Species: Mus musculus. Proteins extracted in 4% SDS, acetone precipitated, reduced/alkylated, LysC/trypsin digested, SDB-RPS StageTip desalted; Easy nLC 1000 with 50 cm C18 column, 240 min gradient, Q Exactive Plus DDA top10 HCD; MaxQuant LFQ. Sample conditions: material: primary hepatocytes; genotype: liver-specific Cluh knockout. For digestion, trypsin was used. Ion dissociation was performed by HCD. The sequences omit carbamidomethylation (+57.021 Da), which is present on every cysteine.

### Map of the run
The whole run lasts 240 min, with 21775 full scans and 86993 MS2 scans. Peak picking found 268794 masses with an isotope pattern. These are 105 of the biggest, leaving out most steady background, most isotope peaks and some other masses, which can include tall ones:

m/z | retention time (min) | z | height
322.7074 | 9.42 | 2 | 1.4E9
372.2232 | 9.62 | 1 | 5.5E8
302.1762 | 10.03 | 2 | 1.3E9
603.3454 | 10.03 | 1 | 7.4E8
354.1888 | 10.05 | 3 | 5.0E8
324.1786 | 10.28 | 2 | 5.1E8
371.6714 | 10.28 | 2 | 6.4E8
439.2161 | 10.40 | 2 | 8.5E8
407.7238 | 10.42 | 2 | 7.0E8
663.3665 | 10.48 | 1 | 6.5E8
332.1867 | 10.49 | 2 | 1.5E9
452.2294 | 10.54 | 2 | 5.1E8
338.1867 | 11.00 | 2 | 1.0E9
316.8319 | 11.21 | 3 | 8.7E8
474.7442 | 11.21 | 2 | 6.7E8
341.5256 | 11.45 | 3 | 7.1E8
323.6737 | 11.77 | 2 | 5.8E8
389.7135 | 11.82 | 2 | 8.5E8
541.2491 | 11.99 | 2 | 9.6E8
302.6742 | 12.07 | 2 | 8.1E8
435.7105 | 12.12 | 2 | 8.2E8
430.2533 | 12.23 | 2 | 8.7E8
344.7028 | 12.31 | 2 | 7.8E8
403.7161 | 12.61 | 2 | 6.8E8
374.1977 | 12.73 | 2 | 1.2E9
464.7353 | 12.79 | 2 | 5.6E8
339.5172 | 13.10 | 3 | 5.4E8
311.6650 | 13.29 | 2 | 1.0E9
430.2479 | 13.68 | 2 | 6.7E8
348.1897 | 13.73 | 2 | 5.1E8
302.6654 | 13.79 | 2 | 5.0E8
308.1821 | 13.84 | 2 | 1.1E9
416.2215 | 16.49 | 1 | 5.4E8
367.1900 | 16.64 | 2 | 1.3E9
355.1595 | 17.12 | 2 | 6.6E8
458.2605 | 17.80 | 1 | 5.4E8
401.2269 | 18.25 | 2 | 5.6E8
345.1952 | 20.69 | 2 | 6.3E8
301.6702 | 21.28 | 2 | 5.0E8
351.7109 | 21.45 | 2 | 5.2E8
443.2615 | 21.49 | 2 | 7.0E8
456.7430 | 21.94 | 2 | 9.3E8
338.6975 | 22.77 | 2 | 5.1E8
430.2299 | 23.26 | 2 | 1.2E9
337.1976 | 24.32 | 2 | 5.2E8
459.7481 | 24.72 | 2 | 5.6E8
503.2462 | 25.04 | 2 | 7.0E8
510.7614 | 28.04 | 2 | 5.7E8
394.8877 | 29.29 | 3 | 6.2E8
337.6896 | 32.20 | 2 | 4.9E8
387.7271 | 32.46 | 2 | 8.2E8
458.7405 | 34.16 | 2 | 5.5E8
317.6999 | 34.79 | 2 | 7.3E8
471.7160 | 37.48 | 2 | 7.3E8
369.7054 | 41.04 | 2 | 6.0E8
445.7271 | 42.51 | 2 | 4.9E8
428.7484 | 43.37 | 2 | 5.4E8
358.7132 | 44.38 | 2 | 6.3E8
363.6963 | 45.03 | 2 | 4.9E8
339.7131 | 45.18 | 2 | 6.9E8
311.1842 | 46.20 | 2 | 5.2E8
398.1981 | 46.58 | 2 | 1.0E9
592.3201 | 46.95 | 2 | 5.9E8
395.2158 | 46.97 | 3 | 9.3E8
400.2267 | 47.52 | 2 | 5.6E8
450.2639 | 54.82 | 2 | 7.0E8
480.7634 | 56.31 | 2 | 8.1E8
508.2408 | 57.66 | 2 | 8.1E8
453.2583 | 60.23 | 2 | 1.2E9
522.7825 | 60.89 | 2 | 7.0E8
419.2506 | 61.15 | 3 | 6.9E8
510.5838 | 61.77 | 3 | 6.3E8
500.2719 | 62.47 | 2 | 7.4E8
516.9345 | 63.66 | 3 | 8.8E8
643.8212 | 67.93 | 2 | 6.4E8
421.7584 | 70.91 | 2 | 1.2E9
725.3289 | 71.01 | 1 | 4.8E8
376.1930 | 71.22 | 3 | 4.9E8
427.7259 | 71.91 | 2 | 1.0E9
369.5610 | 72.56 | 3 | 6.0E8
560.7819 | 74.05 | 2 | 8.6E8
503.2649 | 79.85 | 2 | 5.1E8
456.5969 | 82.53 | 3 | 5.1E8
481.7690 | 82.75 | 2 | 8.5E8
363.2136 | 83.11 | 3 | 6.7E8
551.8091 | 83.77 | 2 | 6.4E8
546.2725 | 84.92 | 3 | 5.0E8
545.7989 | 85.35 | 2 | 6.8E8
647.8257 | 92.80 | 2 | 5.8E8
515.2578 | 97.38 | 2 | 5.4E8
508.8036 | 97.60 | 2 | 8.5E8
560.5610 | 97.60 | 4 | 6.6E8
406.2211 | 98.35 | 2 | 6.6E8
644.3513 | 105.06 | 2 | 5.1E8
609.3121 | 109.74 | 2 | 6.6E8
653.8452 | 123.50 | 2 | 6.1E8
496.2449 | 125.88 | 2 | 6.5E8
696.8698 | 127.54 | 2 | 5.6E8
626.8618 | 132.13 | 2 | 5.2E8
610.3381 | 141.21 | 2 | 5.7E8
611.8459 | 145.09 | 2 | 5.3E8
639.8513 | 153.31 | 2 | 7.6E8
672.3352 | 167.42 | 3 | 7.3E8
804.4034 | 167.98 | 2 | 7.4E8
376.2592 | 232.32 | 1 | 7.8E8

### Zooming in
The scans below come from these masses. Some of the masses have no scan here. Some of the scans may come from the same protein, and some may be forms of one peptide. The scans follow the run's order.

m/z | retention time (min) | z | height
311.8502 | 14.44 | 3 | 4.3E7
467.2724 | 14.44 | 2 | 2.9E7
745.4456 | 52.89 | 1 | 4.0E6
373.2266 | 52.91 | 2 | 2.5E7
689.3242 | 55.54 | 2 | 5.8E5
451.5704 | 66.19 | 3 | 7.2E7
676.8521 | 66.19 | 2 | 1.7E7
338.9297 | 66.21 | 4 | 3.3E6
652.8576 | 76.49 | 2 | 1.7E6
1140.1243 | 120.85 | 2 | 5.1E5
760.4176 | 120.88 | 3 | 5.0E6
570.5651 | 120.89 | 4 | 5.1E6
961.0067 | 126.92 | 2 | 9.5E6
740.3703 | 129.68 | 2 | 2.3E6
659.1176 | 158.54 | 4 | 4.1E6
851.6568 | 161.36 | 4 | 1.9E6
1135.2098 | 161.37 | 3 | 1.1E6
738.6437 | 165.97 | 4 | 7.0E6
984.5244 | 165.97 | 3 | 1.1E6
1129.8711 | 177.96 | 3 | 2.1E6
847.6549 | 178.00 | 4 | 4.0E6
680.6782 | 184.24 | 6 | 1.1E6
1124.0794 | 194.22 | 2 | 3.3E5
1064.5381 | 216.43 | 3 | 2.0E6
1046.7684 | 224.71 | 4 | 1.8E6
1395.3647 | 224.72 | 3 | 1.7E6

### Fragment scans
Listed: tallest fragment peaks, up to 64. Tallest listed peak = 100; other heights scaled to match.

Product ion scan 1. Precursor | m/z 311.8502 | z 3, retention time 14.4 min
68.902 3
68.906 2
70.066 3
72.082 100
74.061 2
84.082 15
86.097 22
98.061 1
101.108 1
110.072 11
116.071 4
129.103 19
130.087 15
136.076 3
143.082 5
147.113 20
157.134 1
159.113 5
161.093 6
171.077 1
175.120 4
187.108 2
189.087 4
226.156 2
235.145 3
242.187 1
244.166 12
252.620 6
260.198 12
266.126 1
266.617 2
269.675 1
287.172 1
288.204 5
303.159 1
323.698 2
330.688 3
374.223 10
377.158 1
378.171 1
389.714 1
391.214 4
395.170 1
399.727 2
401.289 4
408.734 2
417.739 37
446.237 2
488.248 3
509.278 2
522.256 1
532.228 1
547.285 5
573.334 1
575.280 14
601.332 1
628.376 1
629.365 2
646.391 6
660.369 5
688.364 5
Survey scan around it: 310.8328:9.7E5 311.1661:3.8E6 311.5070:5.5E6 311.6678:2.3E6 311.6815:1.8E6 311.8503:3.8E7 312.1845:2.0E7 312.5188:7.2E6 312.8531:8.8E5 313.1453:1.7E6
Assigned peaks: y1 +K 147.113, y1++ 74.061, y2 +I 260.198, y5 +TRE 646.391, y5++ 323.698, y6++ +T 374.223, y7++ +S 417.739, b2 +VS 187.108, y1-H2O 129.103, y1-NH3 130.087, y2-H2O 242.187, y5-H2O 628.376, y5-NH3 629.365, y7-H2O++ 408.734, a2 159.113, ST-CO internal 161.093, ST-H2O internal 171.077, ST internal 189.087, STTR internal 446.237, TTRE internal 488.248, V immonium 72.082, K-NH3 immonium 84.082, L/I immonium 86.097, K immonium 101.108
Shortlist:
- VSTTREIK - 0.98
Protein: Serum paraoxonase/lactonase 3 (Pon3, Q62087)

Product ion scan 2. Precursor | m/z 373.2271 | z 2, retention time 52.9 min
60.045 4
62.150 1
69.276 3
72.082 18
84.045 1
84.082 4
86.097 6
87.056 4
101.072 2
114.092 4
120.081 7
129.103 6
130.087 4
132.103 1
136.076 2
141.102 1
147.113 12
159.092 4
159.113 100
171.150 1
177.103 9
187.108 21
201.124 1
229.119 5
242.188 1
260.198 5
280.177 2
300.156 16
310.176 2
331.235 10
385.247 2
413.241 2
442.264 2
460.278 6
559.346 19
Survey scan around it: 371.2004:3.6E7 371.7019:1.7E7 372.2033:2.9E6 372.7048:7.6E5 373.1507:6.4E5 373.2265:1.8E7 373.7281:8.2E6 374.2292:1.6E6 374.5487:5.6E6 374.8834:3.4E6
Assigned peaks: y1 +K 147.113, y2 +L 260.198, y3 +A 331.235, y4 +E 460.278, y5 +V 559.346, y5++ 280.177, b2 +SV 187.108, y1-H2O 129.103, y1-NH3 130.087, y2-H2O 242.188, y4-H2O 442.264, a1 60.045, a2 159.113, VE-CO internal 201.124, VE internal 229.119, VEA internal 300.156, VEAL internal 413.241, V immonium 72.082, E-H2O immonium 84.045, K-NH3 immonium 84.082, L/I immonium 86.097
Shortlist:
- SVVEALK - 0.98
Protein: Ribosome-recycling factor, mitochondrial (Mrrf, Q9D6S7)

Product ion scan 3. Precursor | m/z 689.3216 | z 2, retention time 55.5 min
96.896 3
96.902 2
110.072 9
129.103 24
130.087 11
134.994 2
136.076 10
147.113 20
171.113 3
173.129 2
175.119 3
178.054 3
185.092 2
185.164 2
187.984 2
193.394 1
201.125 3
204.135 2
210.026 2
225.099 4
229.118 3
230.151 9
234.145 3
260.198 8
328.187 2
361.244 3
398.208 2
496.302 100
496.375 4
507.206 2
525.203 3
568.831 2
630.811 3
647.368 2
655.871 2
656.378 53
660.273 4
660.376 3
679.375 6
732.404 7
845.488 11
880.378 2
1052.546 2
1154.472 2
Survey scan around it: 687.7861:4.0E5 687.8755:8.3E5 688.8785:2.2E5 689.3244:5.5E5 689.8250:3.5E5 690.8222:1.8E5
Assigned peaks: no ion series assigned
Shortlist: unassigned

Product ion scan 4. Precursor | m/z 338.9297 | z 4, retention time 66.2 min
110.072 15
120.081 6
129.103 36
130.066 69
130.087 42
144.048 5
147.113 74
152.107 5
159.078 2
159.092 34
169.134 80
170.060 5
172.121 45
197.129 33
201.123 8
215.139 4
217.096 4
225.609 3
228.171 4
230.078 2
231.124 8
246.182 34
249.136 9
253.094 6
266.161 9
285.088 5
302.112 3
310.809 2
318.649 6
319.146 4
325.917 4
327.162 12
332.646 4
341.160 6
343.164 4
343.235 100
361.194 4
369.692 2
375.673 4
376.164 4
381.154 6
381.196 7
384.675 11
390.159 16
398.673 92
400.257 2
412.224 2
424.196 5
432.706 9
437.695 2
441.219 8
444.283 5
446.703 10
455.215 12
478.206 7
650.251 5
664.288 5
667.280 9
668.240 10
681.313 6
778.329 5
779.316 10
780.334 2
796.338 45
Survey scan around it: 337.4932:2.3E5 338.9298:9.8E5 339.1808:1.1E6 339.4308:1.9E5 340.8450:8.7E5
Assigned peaks: y1 +K 147.113, y2 +V 246.182, y3 +P 343.235, y3++ 172.121, y4 +T 444.283, b2 +KH 266.161, b5 +DNW 681.313, b5++ 341.160, b6 +D 796.338, b6++ 398.673, b7++ +L 455.215, y1-H2O 129.103, y1-NH3 130.087, y2-H2O 228.171, b2-NH3 249.136, b4-NH3 478.206, b5-NH3 664.288, b5-NH3++ 332.646, b6-H2O 778.329, b6-NH3 779.316, b6-NH3++ 390.159, b7-NH3++ 446.703, PV-CO internal 169.134, PV internal 197.129, LT internal 215.139, DN internal 230.078, HD internal 253.094, WD internal 302.112, H immonium 110.072, W immonium 159.092
Shortlist:
- KHDNWDLTPVK - 0.99
Protein: Serum paraoxonase/lactonase 3 (Pon3, Q62087)

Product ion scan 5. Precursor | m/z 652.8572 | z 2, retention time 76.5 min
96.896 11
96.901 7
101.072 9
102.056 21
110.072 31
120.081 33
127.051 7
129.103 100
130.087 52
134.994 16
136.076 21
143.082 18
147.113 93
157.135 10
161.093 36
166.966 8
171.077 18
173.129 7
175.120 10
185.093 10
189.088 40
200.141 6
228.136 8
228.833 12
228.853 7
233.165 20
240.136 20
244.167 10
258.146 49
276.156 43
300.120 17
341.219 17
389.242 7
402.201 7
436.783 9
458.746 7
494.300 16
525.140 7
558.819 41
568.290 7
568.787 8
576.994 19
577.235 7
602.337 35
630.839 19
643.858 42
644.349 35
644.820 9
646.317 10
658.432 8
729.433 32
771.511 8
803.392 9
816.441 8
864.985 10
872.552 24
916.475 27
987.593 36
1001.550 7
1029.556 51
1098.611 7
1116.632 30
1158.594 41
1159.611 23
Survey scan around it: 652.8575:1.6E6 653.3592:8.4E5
Assigned peaks: y1 +K 147.113, y2 +E 276.156, y3 +I 389.242, y5 +RL 658.432, y6 +I 771.511, y7 +T 872.552, y7++ 436.783, y8 +D 987.593, y8++ 494.300, y9 +E 1116.632, y9++ 558.819, y10++ +S 602.337, b2 +TS 189.088, b7 803.392, b7++ 402.201, b8 +L 916.475, b8++ 458.746, b9 +I 1029.556, b10 +E 1158.594, y1-H2O 129.103, y1-NH3 130.087, y2-H2O 258.146, y9-H2O 1098.611, b2-H2O 171.077, b3-H2O 300.120, a2 161.093, precursor-H2O++ 643.858, precursor-NH3++ 644.349, E immonium 102.056
Shortlist:
- TSEDTIRLIEK - 0.99
Protein: Ribosome-recycling factor, mitochondrial (Mrrf, Q9D6S7)

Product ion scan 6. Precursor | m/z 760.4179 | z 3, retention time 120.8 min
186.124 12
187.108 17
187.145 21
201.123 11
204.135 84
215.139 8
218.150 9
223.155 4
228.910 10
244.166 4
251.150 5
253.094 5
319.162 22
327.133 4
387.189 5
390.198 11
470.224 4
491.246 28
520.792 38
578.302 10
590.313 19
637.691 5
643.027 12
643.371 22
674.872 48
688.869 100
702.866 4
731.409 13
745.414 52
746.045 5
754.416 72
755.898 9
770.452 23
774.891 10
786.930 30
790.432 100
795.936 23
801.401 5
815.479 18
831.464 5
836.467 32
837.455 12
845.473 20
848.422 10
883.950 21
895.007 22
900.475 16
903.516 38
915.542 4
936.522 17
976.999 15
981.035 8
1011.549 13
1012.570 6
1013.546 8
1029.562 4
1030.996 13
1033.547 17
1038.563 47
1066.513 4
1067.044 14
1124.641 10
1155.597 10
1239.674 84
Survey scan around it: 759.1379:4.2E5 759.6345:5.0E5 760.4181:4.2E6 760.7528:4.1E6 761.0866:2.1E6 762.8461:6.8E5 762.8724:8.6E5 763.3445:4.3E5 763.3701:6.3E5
Assigned peaks: y2 +GK 204.135, y3 +D 319.162, y4 +A 390.198, y5 +T 491.246, y6 +V 590.313, y8 +TV 790.432, y9 +I 903.516, y10++ +H 520.792, y11 +D 1155.597, y11++ 578.302, b2 +TL 215.139, b7 770.452, b10 +PGS 1011.549, b11 +L 1124.641, b12 +D 1239.674, b13++ +H 688.869, b14++ +I 745.414, b15++ +T 795.936, b16++ +V 845.473, b17++ +V 895.007, b19++ +TA 981.035, b20++ +D 1038.563, y2-H2O 186.124, y2-NH3 187.108, b15-H2O++ 786.930, b16-H2O++ 836.467, b18-H2O++ 936.522, b20-H2O++ 1029.562, a2 187.145, precursor-H2O+++ 754.416, SL internal 201.123, HI-CO internal 223.155, HI internal 251.150, DH internal 253.094, VTAD internal 387.189, PGSLD internal 470.224
Shortlist:
- TLNIRTAPGSLDHITVVTADGK - 0.99
Protein: Ribosome-recycling factor, mitochondrial (Mrrf, Q9D6S7)

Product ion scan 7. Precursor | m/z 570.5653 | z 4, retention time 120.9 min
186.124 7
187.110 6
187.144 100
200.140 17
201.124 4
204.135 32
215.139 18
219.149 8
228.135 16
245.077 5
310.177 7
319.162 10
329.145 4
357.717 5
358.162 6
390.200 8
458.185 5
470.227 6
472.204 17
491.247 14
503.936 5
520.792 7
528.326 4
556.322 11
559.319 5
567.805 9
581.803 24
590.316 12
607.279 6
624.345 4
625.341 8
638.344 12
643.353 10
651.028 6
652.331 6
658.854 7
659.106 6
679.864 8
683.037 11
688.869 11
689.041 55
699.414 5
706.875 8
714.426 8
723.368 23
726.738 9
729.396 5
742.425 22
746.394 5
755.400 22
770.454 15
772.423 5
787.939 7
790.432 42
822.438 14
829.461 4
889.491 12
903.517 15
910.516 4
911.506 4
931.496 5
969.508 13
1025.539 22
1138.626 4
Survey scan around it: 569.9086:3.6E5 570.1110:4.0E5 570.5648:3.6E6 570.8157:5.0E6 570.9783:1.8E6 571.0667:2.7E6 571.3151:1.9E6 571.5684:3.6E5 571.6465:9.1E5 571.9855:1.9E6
Same neutral mass as scan 6, in a different charge state and at about the same time. The peaks in common include scan 6's y2, y3, y4, y5, y6, y8, y9 and y10++.
Assigned peaks: y2 +GK 204.135, y3 +D 319.162, y4 +A 390.200, y5 +T 491.247, y6 +V 590.316, y8 +TV 790.432, y9 +I 903.517, y10++ +H 520.792, y14++ 706.875, y15++ +P 755.400, y15+++ 503.936, y19+++ 651.028, y20+++ +N 689.041, y21+++ +L 726.738, b2 +TL 215.139, b6 699.414, b7 +A 770.454, b13++ 688.869, y2-H2O 186.124, y2-NH3 187.110, y8-H2O 772.423, y15-H2O++ 746.394, b13-H2O++ 679.864, a2 187.144, LN-CO internal 200.140, SL internal 201.124, LN internal 228.135, PGSLD internal 470.227
Shortlist:
- TLNIRTAPGSLDHITVVTADGK - 0.99
Protein: Ribosome-recycling factor, mitochondrial (Mrrf, Q9D6S7)

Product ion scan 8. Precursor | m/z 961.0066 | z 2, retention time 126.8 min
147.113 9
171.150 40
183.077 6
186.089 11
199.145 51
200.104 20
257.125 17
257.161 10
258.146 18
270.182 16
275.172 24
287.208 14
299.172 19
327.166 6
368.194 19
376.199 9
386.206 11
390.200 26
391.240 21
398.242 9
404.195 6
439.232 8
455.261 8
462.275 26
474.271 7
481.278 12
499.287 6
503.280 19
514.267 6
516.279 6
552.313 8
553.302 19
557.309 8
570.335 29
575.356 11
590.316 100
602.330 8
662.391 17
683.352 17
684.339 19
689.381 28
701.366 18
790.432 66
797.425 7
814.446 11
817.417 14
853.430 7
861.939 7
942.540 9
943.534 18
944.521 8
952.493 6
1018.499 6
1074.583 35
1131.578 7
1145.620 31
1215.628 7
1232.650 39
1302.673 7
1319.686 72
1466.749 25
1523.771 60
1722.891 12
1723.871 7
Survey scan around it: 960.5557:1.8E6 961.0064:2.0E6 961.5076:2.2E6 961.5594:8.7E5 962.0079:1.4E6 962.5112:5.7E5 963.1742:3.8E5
Assigned peaks: y1 +K 147.113, y2 +Q 275.172, y3 +D 390.200, y4 +L 503.280, y5 +S 590.316, y6 +V 689.381, y7 +T 790.432, y10 +NGI 1074.583, y11 +A 1145.620, y13 +SS 1319.686, y14 +F 1466.749, y15 +G 1523.771, y17++ +AQ 861.939, b2 +VV 199.145, b3 +A 270.182, b4 +Q 398.242, b5 +G 455.261, b6 +F 602.330, b11 1018.499, b12 +I 1131.578, y2-H2O 257.161, y2-NH3 258.146, y12-NH3 1215.628, y16-H2O++ 817.417, y17-NH3++ 853.430, a2 171.150, precursor-NH3++ 952.493, QG internal 186.089, AQ internal 200.104, AQG internal 257.125, VAQ internal 299.172, NGIT internal 386.206, AQGF internal 404.195
Shortlist:
- VVAQGFSSANGITVSLDQK - 0.99
Protein: Serum paraoxonase/lactonase 3 (Pon3, Q62087)

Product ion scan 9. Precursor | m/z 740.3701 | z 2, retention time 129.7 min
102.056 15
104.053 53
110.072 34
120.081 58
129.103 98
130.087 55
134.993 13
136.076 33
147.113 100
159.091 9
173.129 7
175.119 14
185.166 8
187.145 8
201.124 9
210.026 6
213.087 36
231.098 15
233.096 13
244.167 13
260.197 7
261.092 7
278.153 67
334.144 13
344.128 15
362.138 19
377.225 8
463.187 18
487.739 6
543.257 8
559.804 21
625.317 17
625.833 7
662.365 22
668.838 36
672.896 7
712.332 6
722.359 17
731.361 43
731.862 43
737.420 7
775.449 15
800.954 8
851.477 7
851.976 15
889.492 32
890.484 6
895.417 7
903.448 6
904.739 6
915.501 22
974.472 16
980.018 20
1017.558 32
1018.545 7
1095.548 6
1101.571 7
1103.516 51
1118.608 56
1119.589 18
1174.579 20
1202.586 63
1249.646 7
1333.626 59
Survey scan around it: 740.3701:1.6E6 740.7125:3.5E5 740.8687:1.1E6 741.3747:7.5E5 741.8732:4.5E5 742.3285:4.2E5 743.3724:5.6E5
Assigned peaks: no ion series assigned
Shortlist: not identified

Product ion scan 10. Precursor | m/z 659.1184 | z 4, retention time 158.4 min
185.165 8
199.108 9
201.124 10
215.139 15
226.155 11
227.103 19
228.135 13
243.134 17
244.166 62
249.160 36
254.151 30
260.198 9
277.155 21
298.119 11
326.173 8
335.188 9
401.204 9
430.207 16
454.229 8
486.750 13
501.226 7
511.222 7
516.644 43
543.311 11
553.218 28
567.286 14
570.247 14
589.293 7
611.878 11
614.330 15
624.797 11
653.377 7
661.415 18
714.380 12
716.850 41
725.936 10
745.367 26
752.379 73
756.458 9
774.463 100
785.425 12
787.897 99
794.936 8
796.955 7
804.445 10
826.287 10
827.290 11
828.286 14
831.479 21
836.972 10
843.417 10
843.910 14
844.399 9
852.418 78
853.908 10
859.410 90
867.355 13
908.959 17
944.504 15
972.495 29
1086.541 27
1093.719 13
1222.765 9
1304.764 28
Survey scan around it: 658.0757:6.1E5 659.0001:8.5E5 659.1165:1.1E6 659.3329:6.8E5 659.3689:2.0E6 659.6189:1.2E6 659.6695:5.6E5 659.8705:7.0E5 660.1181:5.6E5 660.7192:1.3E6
Assigned peaks: y2 +PK 244.166, y10 1093.719, y11 +E 1222.765, y11++ 611.878, y12++ +V 661.415, y13++ +E 725.936, y14++ +P 774.463, y14+++ 516.644, y15++ +N 831.479, b6 614.330, b7 +M 745.367, b8 +N 859.410, b8++ 430.207, b9 +L 972.495, b9++ 486.750, b10 +N 1086.541, y2-H2O 226.155, a9 944.504, PEV internal 326.173, EGTL internal 401.204, LNPE internal 454.229
Shortlist:
- AIRESGMNLNPEVEGTLIRVPIPK - 0.90
Protein: Ribosome-recycling factor, mitochondrial (Mrrf, Q9D6S7)

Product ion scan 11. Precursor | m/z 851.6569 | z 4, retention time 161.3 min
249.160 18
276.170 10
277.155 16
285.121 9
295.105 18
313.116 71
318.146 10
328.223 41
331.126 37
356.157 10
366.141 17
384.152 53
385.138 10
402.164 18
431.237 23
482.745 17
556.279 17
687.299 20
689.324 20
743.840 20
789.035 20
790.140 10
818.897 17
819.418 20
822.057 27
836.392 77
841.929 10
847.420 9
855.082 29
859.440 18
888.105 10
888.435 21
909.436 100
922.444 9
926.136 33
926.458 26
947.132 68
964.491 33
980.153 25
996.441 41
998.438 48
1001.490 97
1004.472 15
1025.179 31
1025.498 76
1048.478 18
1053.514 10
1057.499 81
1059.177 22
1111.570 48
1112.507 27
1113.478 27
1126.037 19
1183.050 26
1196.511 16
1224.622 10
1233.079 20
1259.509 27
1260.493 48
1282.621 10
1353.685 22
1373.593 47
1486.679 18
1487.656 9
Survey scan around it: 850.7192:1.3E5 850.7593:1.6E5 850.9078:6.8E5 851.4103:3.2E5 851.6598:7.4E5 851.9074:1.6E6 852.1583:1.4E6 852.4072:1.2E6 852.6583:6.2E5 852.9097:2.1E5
Assigned peaks: y3 +QQR 431.237, y5 +EE 689.324, y6 +F 836.392, y7 +K 964.491, y7++ 482.745, y8++ +F 556.279, y10 +EI 1353.685, y17++ 1057.499, y18++ +H 1126.037, y19++ +N 1183.050, y19+++ 789.035, y20+++ +V 822.057, y21+++ +V 855.082, y22+++ +Y 909.436, y23+++ +L 947.132, y24+++ +Y 1001.490, b3 +DNT 331.126, b4 +A 402.164, y17-CH4SO++ 1025.498, b3-H2O 313.116, b4-H2O 384.152, b4-NH3 385.138, YL-CO internal 249.160, FK internal 276.170, YL internal 277.155
Shortlist:
- DNTAYLYVVNHPNM(+15.99)DSTVEIFKFEEQQR - 0.99
Protein: Serum paraoxonase/lactonase 3 (Pon3, Q62087)

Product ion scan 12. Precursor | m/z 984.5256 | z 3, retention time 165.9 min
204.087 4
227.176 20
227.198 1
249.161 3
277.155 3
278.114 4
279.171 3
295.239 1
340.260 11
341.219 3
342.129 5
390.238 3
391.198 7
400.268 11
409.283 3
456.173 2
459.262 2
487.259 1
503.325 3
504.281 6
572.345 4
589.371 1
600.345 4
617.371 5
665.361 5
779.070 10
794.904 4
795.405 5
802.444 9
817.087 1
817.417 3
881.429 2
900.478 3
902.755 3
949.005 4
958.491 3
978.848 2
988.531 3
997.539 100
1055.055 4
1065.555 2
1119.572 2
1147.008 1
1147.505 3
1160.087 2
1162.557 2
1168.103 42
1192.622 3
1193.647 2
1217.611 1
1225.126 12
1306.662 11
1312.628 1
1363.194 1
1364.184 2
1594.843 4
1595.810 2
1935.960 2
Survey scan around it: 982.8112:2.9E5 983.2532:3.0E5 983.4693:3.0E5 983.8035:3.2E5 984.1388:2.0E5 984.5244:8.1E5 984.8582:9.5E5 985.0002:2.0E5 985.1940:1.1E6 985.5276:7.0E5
Assigned peaks: y3 +KPR 400.268, y7 802.444, y16++ 900.478, y17++ +P 949.005, y18++ +P 997.539, y19++ +D 1055.055, y20++ +E 1119.572, y21++ +P 1168.103, y22++ +N 1225.126, y23++ +Y 1306.662, y24++ +I 1363.194, b2 +LL 227.176, b3 +I 340.260, b4 +Y 503.325, b5 +N 617.371, b8 +PED 958.491, y18-H2O++ 988.531, b5-NH3 600.345, a5 589.371, precursor-NH3+++ 978.848, IY-CO internal 249.161, IY internal 277.155, YN internal 278.114, PED internal 342.129, LIY internal 390.238, IYN internal 391.198, NPED internal 456.173, LIYN internal 504.281
Shortlist:
- LLIYNPEDPPGSEVLRIQDSLSDKPR - 0.90
Protein: Serum paraoxonase/lactonase 3 (Pon3, Q62087)

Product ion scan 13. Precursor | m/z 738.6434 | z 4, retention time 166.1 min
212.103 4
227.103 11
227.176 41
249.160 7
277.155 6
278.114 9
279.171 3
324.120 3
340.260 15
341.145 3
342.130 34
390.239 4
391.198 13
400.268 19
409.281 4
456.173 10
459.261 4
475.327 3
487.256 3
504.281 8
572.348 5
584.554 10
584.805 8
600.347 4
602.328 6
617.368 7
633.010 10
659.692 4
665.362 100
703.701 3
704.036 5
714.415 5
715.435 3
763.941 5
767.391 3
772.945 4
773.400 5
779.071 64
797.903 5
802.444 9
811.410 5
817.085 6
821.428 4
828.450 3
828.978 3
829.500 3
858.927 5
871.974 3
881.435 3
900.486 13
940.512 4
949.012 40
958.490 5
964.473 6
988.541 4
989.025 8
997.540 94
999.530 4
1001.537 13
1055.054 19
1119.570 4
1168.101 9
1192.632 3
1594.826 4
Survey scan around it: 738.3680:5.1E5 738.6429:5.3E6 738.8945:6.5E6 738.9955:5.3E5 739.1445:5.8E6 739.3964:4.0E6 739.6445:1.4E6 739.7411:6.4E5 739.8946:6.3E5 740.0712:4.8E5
Same neutral mass as scan 12, in a different charge state and at about the same time. Recurring here: that scan's y3, y7, y16++, y17++, y18++, y19++, y20++ and y21++.
Assigned peaks: y3 +KPR 400.268, y5 +SD 602.328, y7 +SL 802.444, y13++ 763.941, y15++ +SE 871.974, y16++ +G 900.486, y17++ +P 949.012, y17+++ 633.010, y18++ +P 997.540, y18+++ 665.362, y19++ +D 1055.054, y19+++ 703.701, y20++ +E 1119.570, y21++ +P 1168.101, y21+++ 779.071, y22+++ +N 817.085, b2 +LL 227.176, b3 +I 340.260, b5 +YN 617.368, b6 +P 714.415, b8 +ED 958.490, y18-H2O++ 988.541, y18-NH3++ 989.025, NP internal 212.103, PE internal 227.103, IY-CO internal 249.160, IY internal 277.155, YN internal 278.114, PED-H2O internal 324.120, NPE internal 341.145, PED internal 342.130, LIY internal 390.239, IYN internal 391.198, NPED internal 456.173, LIYN internal 504.281, y19+++ 13C 704.036
Shortlist:
- LLIYNPEDPPGSEVLRIQDSLSDKPR - 0.99
Protein: Serum paraoxonase/lactonase 3 (Pon3, Q62087)

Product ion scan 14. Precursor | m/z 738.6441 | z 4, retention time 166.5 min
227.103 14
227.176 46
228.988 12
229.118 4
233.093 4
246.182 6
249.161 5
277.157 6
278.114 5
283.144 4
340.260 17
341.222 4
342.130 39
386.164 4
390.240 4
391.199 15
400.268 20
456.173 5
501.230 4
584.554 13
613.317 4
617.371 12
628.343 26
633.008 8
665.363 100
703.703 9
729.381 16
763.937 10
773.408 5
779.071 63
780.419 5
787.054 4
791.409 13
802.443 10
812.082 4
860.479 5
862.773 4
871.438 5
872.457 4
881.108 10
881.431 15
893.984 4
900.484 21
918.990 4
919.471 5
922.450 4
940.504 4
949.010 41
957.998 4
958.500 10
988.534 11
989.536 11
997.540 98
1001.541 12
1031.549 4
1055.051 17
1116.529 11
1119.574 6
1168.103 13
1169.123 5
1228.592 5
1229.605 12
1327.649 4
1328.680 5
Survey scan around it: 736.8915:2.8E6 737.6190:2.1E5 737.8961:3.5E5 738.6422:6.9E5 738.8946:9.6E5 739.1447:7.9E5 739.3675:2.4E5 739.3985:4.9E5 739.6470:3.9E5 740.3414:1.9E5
The same precursor as scan 13 and at about the same time. The peaks in common include scan 13's y17+++, y18++, y18+++, y19++, y19+++, y20++, y21++ and y21+++.
Assigned peaks: y3 +KPR 400.268, y7 802.443, y13++ 763.937, y16++ +GSE 900.484, y17++ +P 949.010, y17+++ 633.008, y18++ +P 997.540, y18+++ 665.363, y19++ +D 1055.051, y19+++ 703.703, y20++ +E 1119.574, y21++ +P 1168.103, y21+++ 779.071, y23+++ +YN 871.438, b2 +LL 227.176, b3 +I 340.260, b5 +YN 617.371, y17-NH3++ 940.504, y18-H2O++ 988.534, PE internal 227.103, EV internal 229.118, IY-CO internal 249.161, IY internal 277.157, YN internal 278.114, PED internal 342.130, LIY internal 390.240, IYN internal 391.199, NPED internal 456.173
Shortlist:
- LLIYNPEDPPGSEVLRIQDSLSDKPR - 0.90
Protein: Serum paraoxonase/lactonase 3 (Pon3, Q62087)

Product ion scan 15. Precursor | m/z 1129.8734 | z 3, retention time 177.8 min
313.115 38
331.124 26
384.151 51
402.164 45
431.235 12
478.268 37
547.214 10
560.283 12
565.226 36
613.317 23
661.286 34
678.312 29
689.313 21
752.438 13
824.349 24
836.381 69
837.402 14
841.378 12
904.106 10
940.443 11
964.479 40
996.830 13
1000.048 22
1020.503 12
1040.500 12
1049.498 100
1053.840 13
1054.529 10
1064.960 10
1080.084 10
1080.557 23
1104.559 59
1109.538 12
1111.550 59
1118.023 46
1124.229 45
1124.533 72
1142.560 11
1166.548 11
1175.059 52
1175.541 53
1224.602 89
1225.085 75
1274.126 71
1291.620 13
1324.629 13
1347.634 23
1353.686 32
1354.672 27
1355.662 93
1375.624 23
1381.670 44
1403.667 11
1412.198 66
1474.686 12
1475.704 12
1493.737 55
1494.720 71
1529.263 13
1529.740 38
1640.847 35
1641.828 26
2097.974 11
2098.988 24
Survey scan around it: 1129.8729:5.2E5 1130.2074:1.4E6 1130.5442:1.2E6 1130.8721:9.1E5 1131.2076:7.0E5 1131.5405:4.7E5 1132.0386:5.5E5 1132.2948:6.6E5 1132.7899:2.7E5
Compared with scan 11, the neutral mass is about 16.00 Da lighter. Shared peaks include scan 11's b3, b4, y3, y5, y6, y7 and y10. Moved by the same mass, divided by the ion's charge: that scan's y17++ to 1049.498, y18++ to 1118.023, y19++ to 1175.059.
Assigned peaks: y3 +QQR 431.235, y4 +E 560.283, y5 +E 689.313, y6 +F 836.381, y7 +K 964.479, y8 +F 1111.550, y10 +EI 1353.686, y13 +STV 1640.847, y17 2097.974, y17++ 1049.498, y18++ +H 1118.023, y19++ +N 1175.059, y20++ +V 1224.602, y21++ +V 1274.126, y22++ +Y 1355.662, y23++ +L 1412.198, y24++ +Y 1493.737, y25++ +A 1529.263, b3 +DNT 331.124, b4 +A 402.164, b5 +Y 565.226, b6 +L 678.312, b7 +Y 841.378, b8 +V 940.443, y17-H2O++ 1040.500, y19-NH3++ 1166.548, y23-NH3++ 1403.667, b3-H2O 313.115, b4-H2O 384.151, b5-H2O 547.214, b6-NH3 661.286, b7-NH3 824.349, y17 13C 2098.988
Shortlist:
- DNTAYLYVVNHPNMDSTVEIFKFEEQQR - 0.99
Protein: Serum paraoxonase/lactonase 3 (Pon3, Q62087)

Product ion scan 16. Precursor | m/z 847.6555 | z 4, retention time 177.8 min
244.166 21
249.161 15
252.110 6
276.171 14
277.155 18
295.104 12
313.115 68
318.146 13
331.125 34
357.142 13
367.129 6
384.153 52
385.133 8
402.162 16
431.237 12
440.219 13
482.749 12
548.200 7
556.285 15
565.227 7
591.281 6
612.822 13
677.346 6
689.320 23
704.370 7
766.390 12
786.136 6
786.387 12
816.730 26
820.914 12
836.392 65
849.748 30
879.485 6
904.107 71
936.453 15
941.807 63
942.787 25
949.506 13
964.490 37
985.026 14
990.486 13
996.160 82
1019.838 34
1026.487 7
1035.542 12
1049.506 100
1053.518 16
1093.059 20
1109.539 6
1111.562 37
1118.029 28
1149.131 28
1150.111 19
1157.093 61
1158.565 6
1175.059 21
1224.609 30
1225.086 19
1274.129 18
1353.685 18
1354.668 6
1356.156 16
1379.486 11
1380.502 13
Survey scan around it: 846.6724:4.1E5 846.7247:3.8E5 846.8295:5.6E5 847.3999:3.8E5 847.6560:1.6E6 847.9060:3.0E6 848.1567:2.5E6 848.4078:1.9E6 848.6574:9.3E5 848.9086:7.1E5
Same neutral mass as scan 15, at another charge and at about the same time. Shared peaks include that scan's y6, y7, y8, y10, y17++, y18++, y19++ and y21++.
Assigned peaks: y3 +QQR 431.237, y5 +EE 689.320, y6 +F 836.392, y7 +K 964.490, y7++ 482.749, y8 +F 1111.562, y8++ 556.285, y9++ +I 612.822, y10 +E 1353.685, y10++ 677.346, y13++ +STV 820.914, y17++ 1049.506, y18++ +H 1118.029, y19++ +N 1175.059, y20+++ +V 816.730, y21++ +V 1274.129, y21+++ 849.748, y22+++ +Y 904.107, y23+++ +L 941.807, y24+++ +Y 996.160, y25+++ +A 1019.838, y26+++ +T 1053.518, b3 +DNT 331.125, b4 +A 402.162, b5 +Y 565.227, b3-H2O 313.115, b4-H2O 384.153, b4-NH3 385.133, b5-NH3 548.200, YL-CO internal 249.161, NH internal 252.110, FK internal 276.171, YL internal 277.155, YLY internal 440.219
Shortlist:
- DNTAYLYVVNHPNMDSTVEIFKFEEQQR - 0.99
Protein: Serum paraoxonase/lactonase 3 (Pon3, Q62087)

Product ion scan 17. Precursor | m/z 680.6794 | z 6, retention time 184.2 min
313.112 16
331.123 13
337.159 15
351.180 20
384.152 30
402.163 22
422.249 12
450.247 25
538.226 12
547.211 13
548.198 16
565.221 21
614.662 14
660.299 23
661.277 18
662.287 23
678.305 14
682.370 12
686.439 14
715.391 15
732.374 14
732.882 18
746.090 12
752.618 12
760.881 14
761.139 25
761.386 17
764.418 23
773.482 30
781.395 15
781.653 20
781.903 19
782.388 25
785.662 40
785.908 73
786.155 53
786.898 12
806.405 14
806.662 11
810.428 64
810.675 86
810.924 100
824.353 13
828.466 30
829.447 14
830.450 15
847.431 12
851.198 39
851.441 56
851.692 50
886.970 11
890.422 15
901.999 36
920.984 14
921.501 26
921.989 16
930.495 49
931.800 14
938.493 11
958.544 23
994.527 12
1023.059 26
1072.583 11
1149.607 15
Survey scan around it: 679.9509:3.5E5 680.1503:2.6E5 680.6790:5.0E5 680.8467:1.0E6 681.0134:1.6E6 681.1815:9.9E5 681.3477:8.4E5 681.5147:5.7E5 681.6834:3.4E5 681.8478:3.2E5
Against scan 15, this peptide measures about 691.43 Da heavier. Shared peaks include that scan's b3, b4, b5 and b6.
Assigned peaks: y12++ 764.418, y13++ +K 828.466, y14++ +F 901.999, y15++ +I 958.544, y16++ +E 1023.059, y16+++ 682.370, y17++ +V 1072.583, y17+++ 715.391, y23+++ 930.495, b3 +DNT 331.123, b4 +A 402.163, b5 +Y 565.221, b6 +L 678.305, b3-H2O 313.112, b4-H2O 384.152, b5-H2O 547.211, b5-NH3 548.198, b6-H2O 660.299, b6-NH3 661.277, b7-NH3 824.353, VVNH internal 450.247
Shortlist:
- DNTAYLYVVNHPNMDSTVEIFKFEEQQRSLIHLK - 0.90
Protein: Serum paraoxonase/lactonase 3 (Pon3, Q62087)

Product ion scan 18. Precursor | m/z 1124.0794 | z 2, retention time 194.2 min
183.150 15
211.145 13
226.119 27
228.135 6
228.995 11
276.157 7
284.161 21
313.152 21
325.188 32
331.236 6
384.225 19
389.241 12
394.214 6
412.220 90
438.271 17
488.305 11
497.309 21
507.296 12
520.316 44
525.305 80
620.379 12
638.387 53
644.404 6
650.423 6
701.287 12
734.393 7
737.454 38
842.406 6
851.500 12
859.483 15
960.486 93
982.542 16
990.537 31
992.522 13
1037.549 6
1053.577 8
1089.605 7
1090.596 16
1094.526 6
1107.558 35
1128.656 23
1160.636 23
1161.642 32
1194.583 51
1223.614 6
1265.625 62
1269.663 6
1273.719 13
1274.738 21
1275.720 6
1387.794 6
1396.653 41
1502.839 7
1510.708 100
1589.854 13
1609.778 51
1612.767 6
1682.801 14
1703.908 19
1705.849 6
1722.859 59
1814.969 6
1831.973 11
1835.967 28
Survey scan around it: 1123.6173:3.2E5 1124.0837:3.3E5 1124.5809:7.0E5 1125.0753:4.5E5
Assigned peaks: y3 +AIK 331.236, y7 734.393, y9 +PE 960.486, y10 +F 1107.558, y11 +S 1194.583, y12 +A 1265.625, y13 +M 1396.653, y14 +N 1510.708, y15 +V 1609.778, y16 +L 1722.859, b3 +SPQ 313.152, b4 +V 412.220, b5 +I 525.305, b6 +L 638.387, b7 +V 737.454, b8 +N 851.500, b9 +M 982.542, b10 +A 1053.577, y16-NH3 1705.849, b4-H2O 394.214, b5-H2O 507.296, b6-H2O 620.379, b12-H2O 1269.663, a4 384.225, a5 497.309, PQ internal 226.119, QV internal 228.135, PQV internal 325.188, PQVI internal 438.271, PQVILV internal 650.423
Shortlist:
- SPQVILVNMASFPECTAAAIK - 0.99
Protein: Ribosome-recycling factor, mitochondrial (Mrrf, Q9D6S7)

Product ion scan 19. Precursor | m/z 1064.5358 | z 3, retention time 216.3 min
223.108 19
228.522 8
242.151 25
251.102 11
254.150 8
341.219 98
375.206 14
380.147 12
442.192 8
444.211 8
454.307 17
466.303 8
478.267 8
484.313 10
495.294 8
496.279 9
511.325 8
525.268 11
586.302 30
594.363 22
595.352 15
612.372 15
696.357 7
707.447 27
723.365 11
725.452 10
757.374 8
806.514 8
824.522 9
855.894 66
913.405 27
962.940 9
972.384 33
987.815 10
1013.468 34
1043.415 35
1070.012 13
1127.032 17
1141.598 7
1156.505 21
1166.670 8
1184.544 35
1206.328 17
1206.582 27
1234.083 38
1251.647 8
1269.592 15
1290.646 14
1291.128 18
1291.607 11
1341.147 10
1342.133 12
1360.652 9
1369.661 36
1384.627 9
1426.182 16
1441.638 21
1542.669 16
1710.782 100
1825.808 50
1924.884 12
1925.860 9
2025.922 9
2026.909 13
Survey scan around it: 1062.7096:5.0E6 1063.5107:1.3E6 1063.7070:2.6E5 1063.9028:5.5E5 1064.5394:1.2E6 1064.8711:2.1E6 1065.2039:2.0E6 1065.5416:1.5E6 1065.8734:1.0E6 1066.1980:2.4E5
Assigned peaks: no ion series assigned
Shortlist: unknown

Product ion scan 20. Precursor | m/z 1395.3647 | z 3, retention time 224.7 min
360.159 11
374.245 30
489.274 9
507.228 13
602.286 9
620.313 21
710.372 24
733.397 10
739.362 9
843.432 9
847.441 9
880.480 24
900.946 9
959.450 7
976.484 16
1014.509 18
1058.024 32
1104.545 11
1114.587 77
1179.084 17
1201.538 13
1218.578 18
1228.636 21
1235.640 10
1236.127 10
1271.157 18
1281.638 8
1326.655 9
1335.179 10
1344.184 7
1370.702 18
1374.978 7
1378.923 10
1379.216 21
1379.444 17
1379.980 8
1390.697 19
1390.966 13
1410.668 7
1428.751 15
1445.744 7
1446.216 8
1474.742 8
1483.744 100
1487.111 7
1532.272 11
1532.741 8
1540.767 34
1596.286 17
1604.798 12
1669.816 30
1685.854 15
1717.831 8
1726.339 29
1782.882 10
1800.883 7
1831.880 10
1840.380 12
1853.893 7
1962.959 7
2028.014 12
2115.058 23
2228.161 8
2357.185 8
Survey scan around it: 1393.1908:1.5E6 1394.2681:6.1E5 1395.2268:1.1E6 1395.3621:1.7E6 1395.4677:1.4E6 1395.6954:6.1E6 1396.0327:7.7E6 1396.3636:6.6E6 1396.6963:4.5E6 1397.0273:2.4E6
Assigned peaks: y6 710.372, y8 +GI 880.480, y10 +PH 1114.587, y11 +N 1228.636, y13 +SL 1428.751, y15 +QE 1685.854, y15++ 843.432, y16 +D 1800.883, y16++ 900.946, y19 +GGL 2028.014, y19++ 1014.509, y20 +S 2115.058, y20++ 1058.024, y22 +EI 2357.185, y22++ 1179.084, y23++ +L 1235.640, y24++ +A 1271.157, y25++ +Q 1335.179, y26++ +A 1370.702, y28++ +PE 1483.744, y29++ +N 1540.767, y30++ +Q 1604.798, y32++ +NE 1726.339, y33++ +L 1782.882, y34++ +D 1840.380, b3 +IFL 374.245, b5 +MD 620.313, b6 +L 733.397, b7 +N 847.441, b8 +E 976.484, b9 +Q 1104.545, b10 +N 1218.578, b34++ 1831.880, y25-NH3++ 1326.655, y28-H2O++ 1474.742, y30-NH3++ 1596.286, y32-NH3++ 1717.831, b8-NH3 959.450, LMD internal 360.159, FLMD internal 507.228
Shortlist:
- IFLMDLNEQNPEAQALEISGGLDQESLNPHGISTFIDK - 0.90
Protein: Serum paraoxonase/lactonase 3 (Pon3, Q62087)

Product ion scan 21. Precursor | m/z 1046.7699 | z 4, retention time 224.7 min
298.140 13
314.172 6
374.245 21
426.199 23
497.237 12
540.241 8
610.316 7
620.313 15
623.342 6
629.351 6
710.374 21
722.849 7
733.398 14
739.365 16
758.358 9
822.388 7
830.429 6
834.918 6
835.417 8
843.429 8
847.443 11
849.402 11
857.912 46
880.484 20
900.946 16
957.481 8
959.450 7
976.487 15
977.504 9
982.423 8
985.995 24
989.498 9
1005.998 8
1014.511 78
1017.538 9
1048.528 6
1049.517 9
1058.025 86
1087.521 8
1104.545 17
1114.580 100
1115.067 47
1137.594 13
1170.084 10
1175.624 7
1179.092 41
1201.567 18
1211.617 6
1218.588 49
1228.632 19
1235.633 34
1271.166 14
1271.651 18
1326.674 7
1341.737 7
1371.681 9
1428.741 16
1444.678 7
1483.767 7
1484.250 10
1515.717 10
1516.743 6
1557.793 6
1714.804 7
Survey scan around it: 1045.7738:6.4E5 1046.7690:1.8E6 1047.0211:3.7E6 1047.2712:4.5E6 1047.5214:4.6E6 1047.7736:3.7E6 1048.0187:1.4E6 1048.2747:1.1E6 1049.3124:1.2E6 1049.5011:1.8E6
The same neutral mass as scan 20, in a different charge state and at about the same time. Recurring here: scan 20's y13, y15++, y16++, y19++, y20++, y22++, y23++ and y24++.
Assigned peaks: y5 623.342, y6 +S 710.374, y8 +GI 880.484, y9 +H 1017.538, y10 +P 1114.580, y11 +N 1228.632, y12 +L 1341.737, y13 +S 1428.741, y14 +E 1557.793, y15++ +Q 843.429, y16++ +D 900.946, y17++ +L 957.481, y18++ +G 985.995, y19++ +G 1014.511, y20++ +S 1058.025, y22++ +EI 1179.092, y23++ +L 1235.633, y24++ +A 1271.166, y28+++ 989.498, b3 +IFL 374.245, b5 +MD 620.313, b6 +L 733.398, b7 +N 847.443, b8 +E 976.487, b9 +Q 1104.545, b10 +N 1218.588, b12 +PE 1444.678, b13 +A 1515.717, b15 +QA 1714.804, y11-NH3 1211.617, y15-NH3++ 834.918, y19-NH3++ 1005.998, y20-NH3++ 1049.517, y22-H2O++ 1170.084, y25-NH3++ 1326.674, b8-NH3 959.450, b9-NH3 1087.521, b10-NH3 1201.567, PEA internal 298.140, ALE internal 314.172, PEAQ internal 426.199, PEAQA internal 497.237, y15-NH3++ 13C 835.417
Shortlist:
- IFLMDLNEQNPEAQALEISGGLDQESLNPHGISTFIDK - 0.99
Protein: Serum paraoxonase/lactonase 3 (Pon3, Q62087)

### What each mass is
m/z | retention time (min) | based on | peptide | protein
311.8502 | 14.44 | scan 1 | VSTTREIK | Pon3
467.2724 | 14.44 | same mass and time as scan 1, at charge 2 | VSTTREIK | Pon3
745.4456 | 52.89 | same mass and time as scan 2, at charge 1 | SVVEALK | Mrrf
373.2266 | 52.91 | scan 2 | SVVEALK | Mrrf
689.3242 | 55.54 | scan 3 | unknown | -
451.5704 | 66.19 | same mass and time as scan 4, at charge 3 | KHDNWDLTPVK | Pon3
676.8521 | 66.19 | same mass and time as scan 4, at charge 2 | KHDNWDLTPVK | Pon3
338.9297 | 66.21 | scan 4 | KHDNWDLTPVK | Pon3
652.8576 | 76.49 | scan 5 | TSEDTIRLIEK | Mrrf
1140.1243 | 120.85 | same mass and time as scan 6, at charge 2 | TLNIRTAPGSLDHITVVTADGK | Mrrf
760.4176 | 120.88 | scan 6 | TLNIRTAPGSLDHITVVTADGK | Mrrf
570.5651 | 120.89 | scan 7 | TLNIRTAPGSLDHITVVTADGK | Mrrf
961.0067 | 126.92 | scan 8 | VVAQGFSSANGITVSLDQK | Pon3
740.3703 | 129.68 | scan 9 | unknown | -
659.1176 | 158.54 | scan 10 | AIRESGMNLNPEVEGTLIRVPIPK | Mrrf
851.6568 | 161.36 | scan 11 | DNTAYLYVVNHPNM(+15.99)DSTVEIFKFEEQQR | Pon3
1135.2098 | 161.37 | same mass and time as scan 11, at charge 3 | DNTAYLYVVNHPNM(+15.99)DSTVEIFKFEEQQR | Pon3
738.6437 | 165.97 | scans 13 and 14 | LLIYNPEDPPGSEVLRIQDSLSDKPR | Pon3
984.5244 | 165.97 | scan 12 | LLIYNPEDPPGSEVLRIQDSLSDKPR | Pon3
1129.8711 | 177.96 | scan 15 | DNTAYLYVVNHPNMDSTVEIFKFEEQQR | Pon3
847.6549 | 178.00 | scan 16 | DNTAYLYVVNHPNMDSTVEIFKFEEQQR | Pon3
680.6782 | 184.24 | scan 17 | DNTAYLYVVNHPNMDSTVEIFKFEEQQRSLIHLK | Pon3
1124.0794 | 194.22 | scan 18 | SPQVILVNMASFPECTAAAIK | Mrrf
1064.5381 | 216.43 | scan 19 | unknown | -
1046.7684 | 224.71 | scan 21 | IFLMDLNEQNPEAQALEISGGLDQESLNPHGISTFIDK | Pon3
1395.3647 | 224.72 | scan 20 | IFLMDLNEQNPEAQALEISGGLDQESLNPHGISTFIDK | Pon3

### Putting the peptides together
- Scans 1, 4, 8, 11, 12, 13, 14, 15, 16, 17, 20 and 21: 7 peptides of Serum paraoxonase/lactonase 3 (Pon3, Q62087). These scans cover residues 28-35, 85-156, 214-232, 249-259 and 290-315 of its 354 residues.
- Scans 2, 5, 6, 7, 10 and 18: 5 peptides of Ribosome-recycling factor, mitochondrial (Mrrf, Q9D6S7). These scans cover residues 94-100, 106-127, 140-184 and 226-236 of its 262 residues.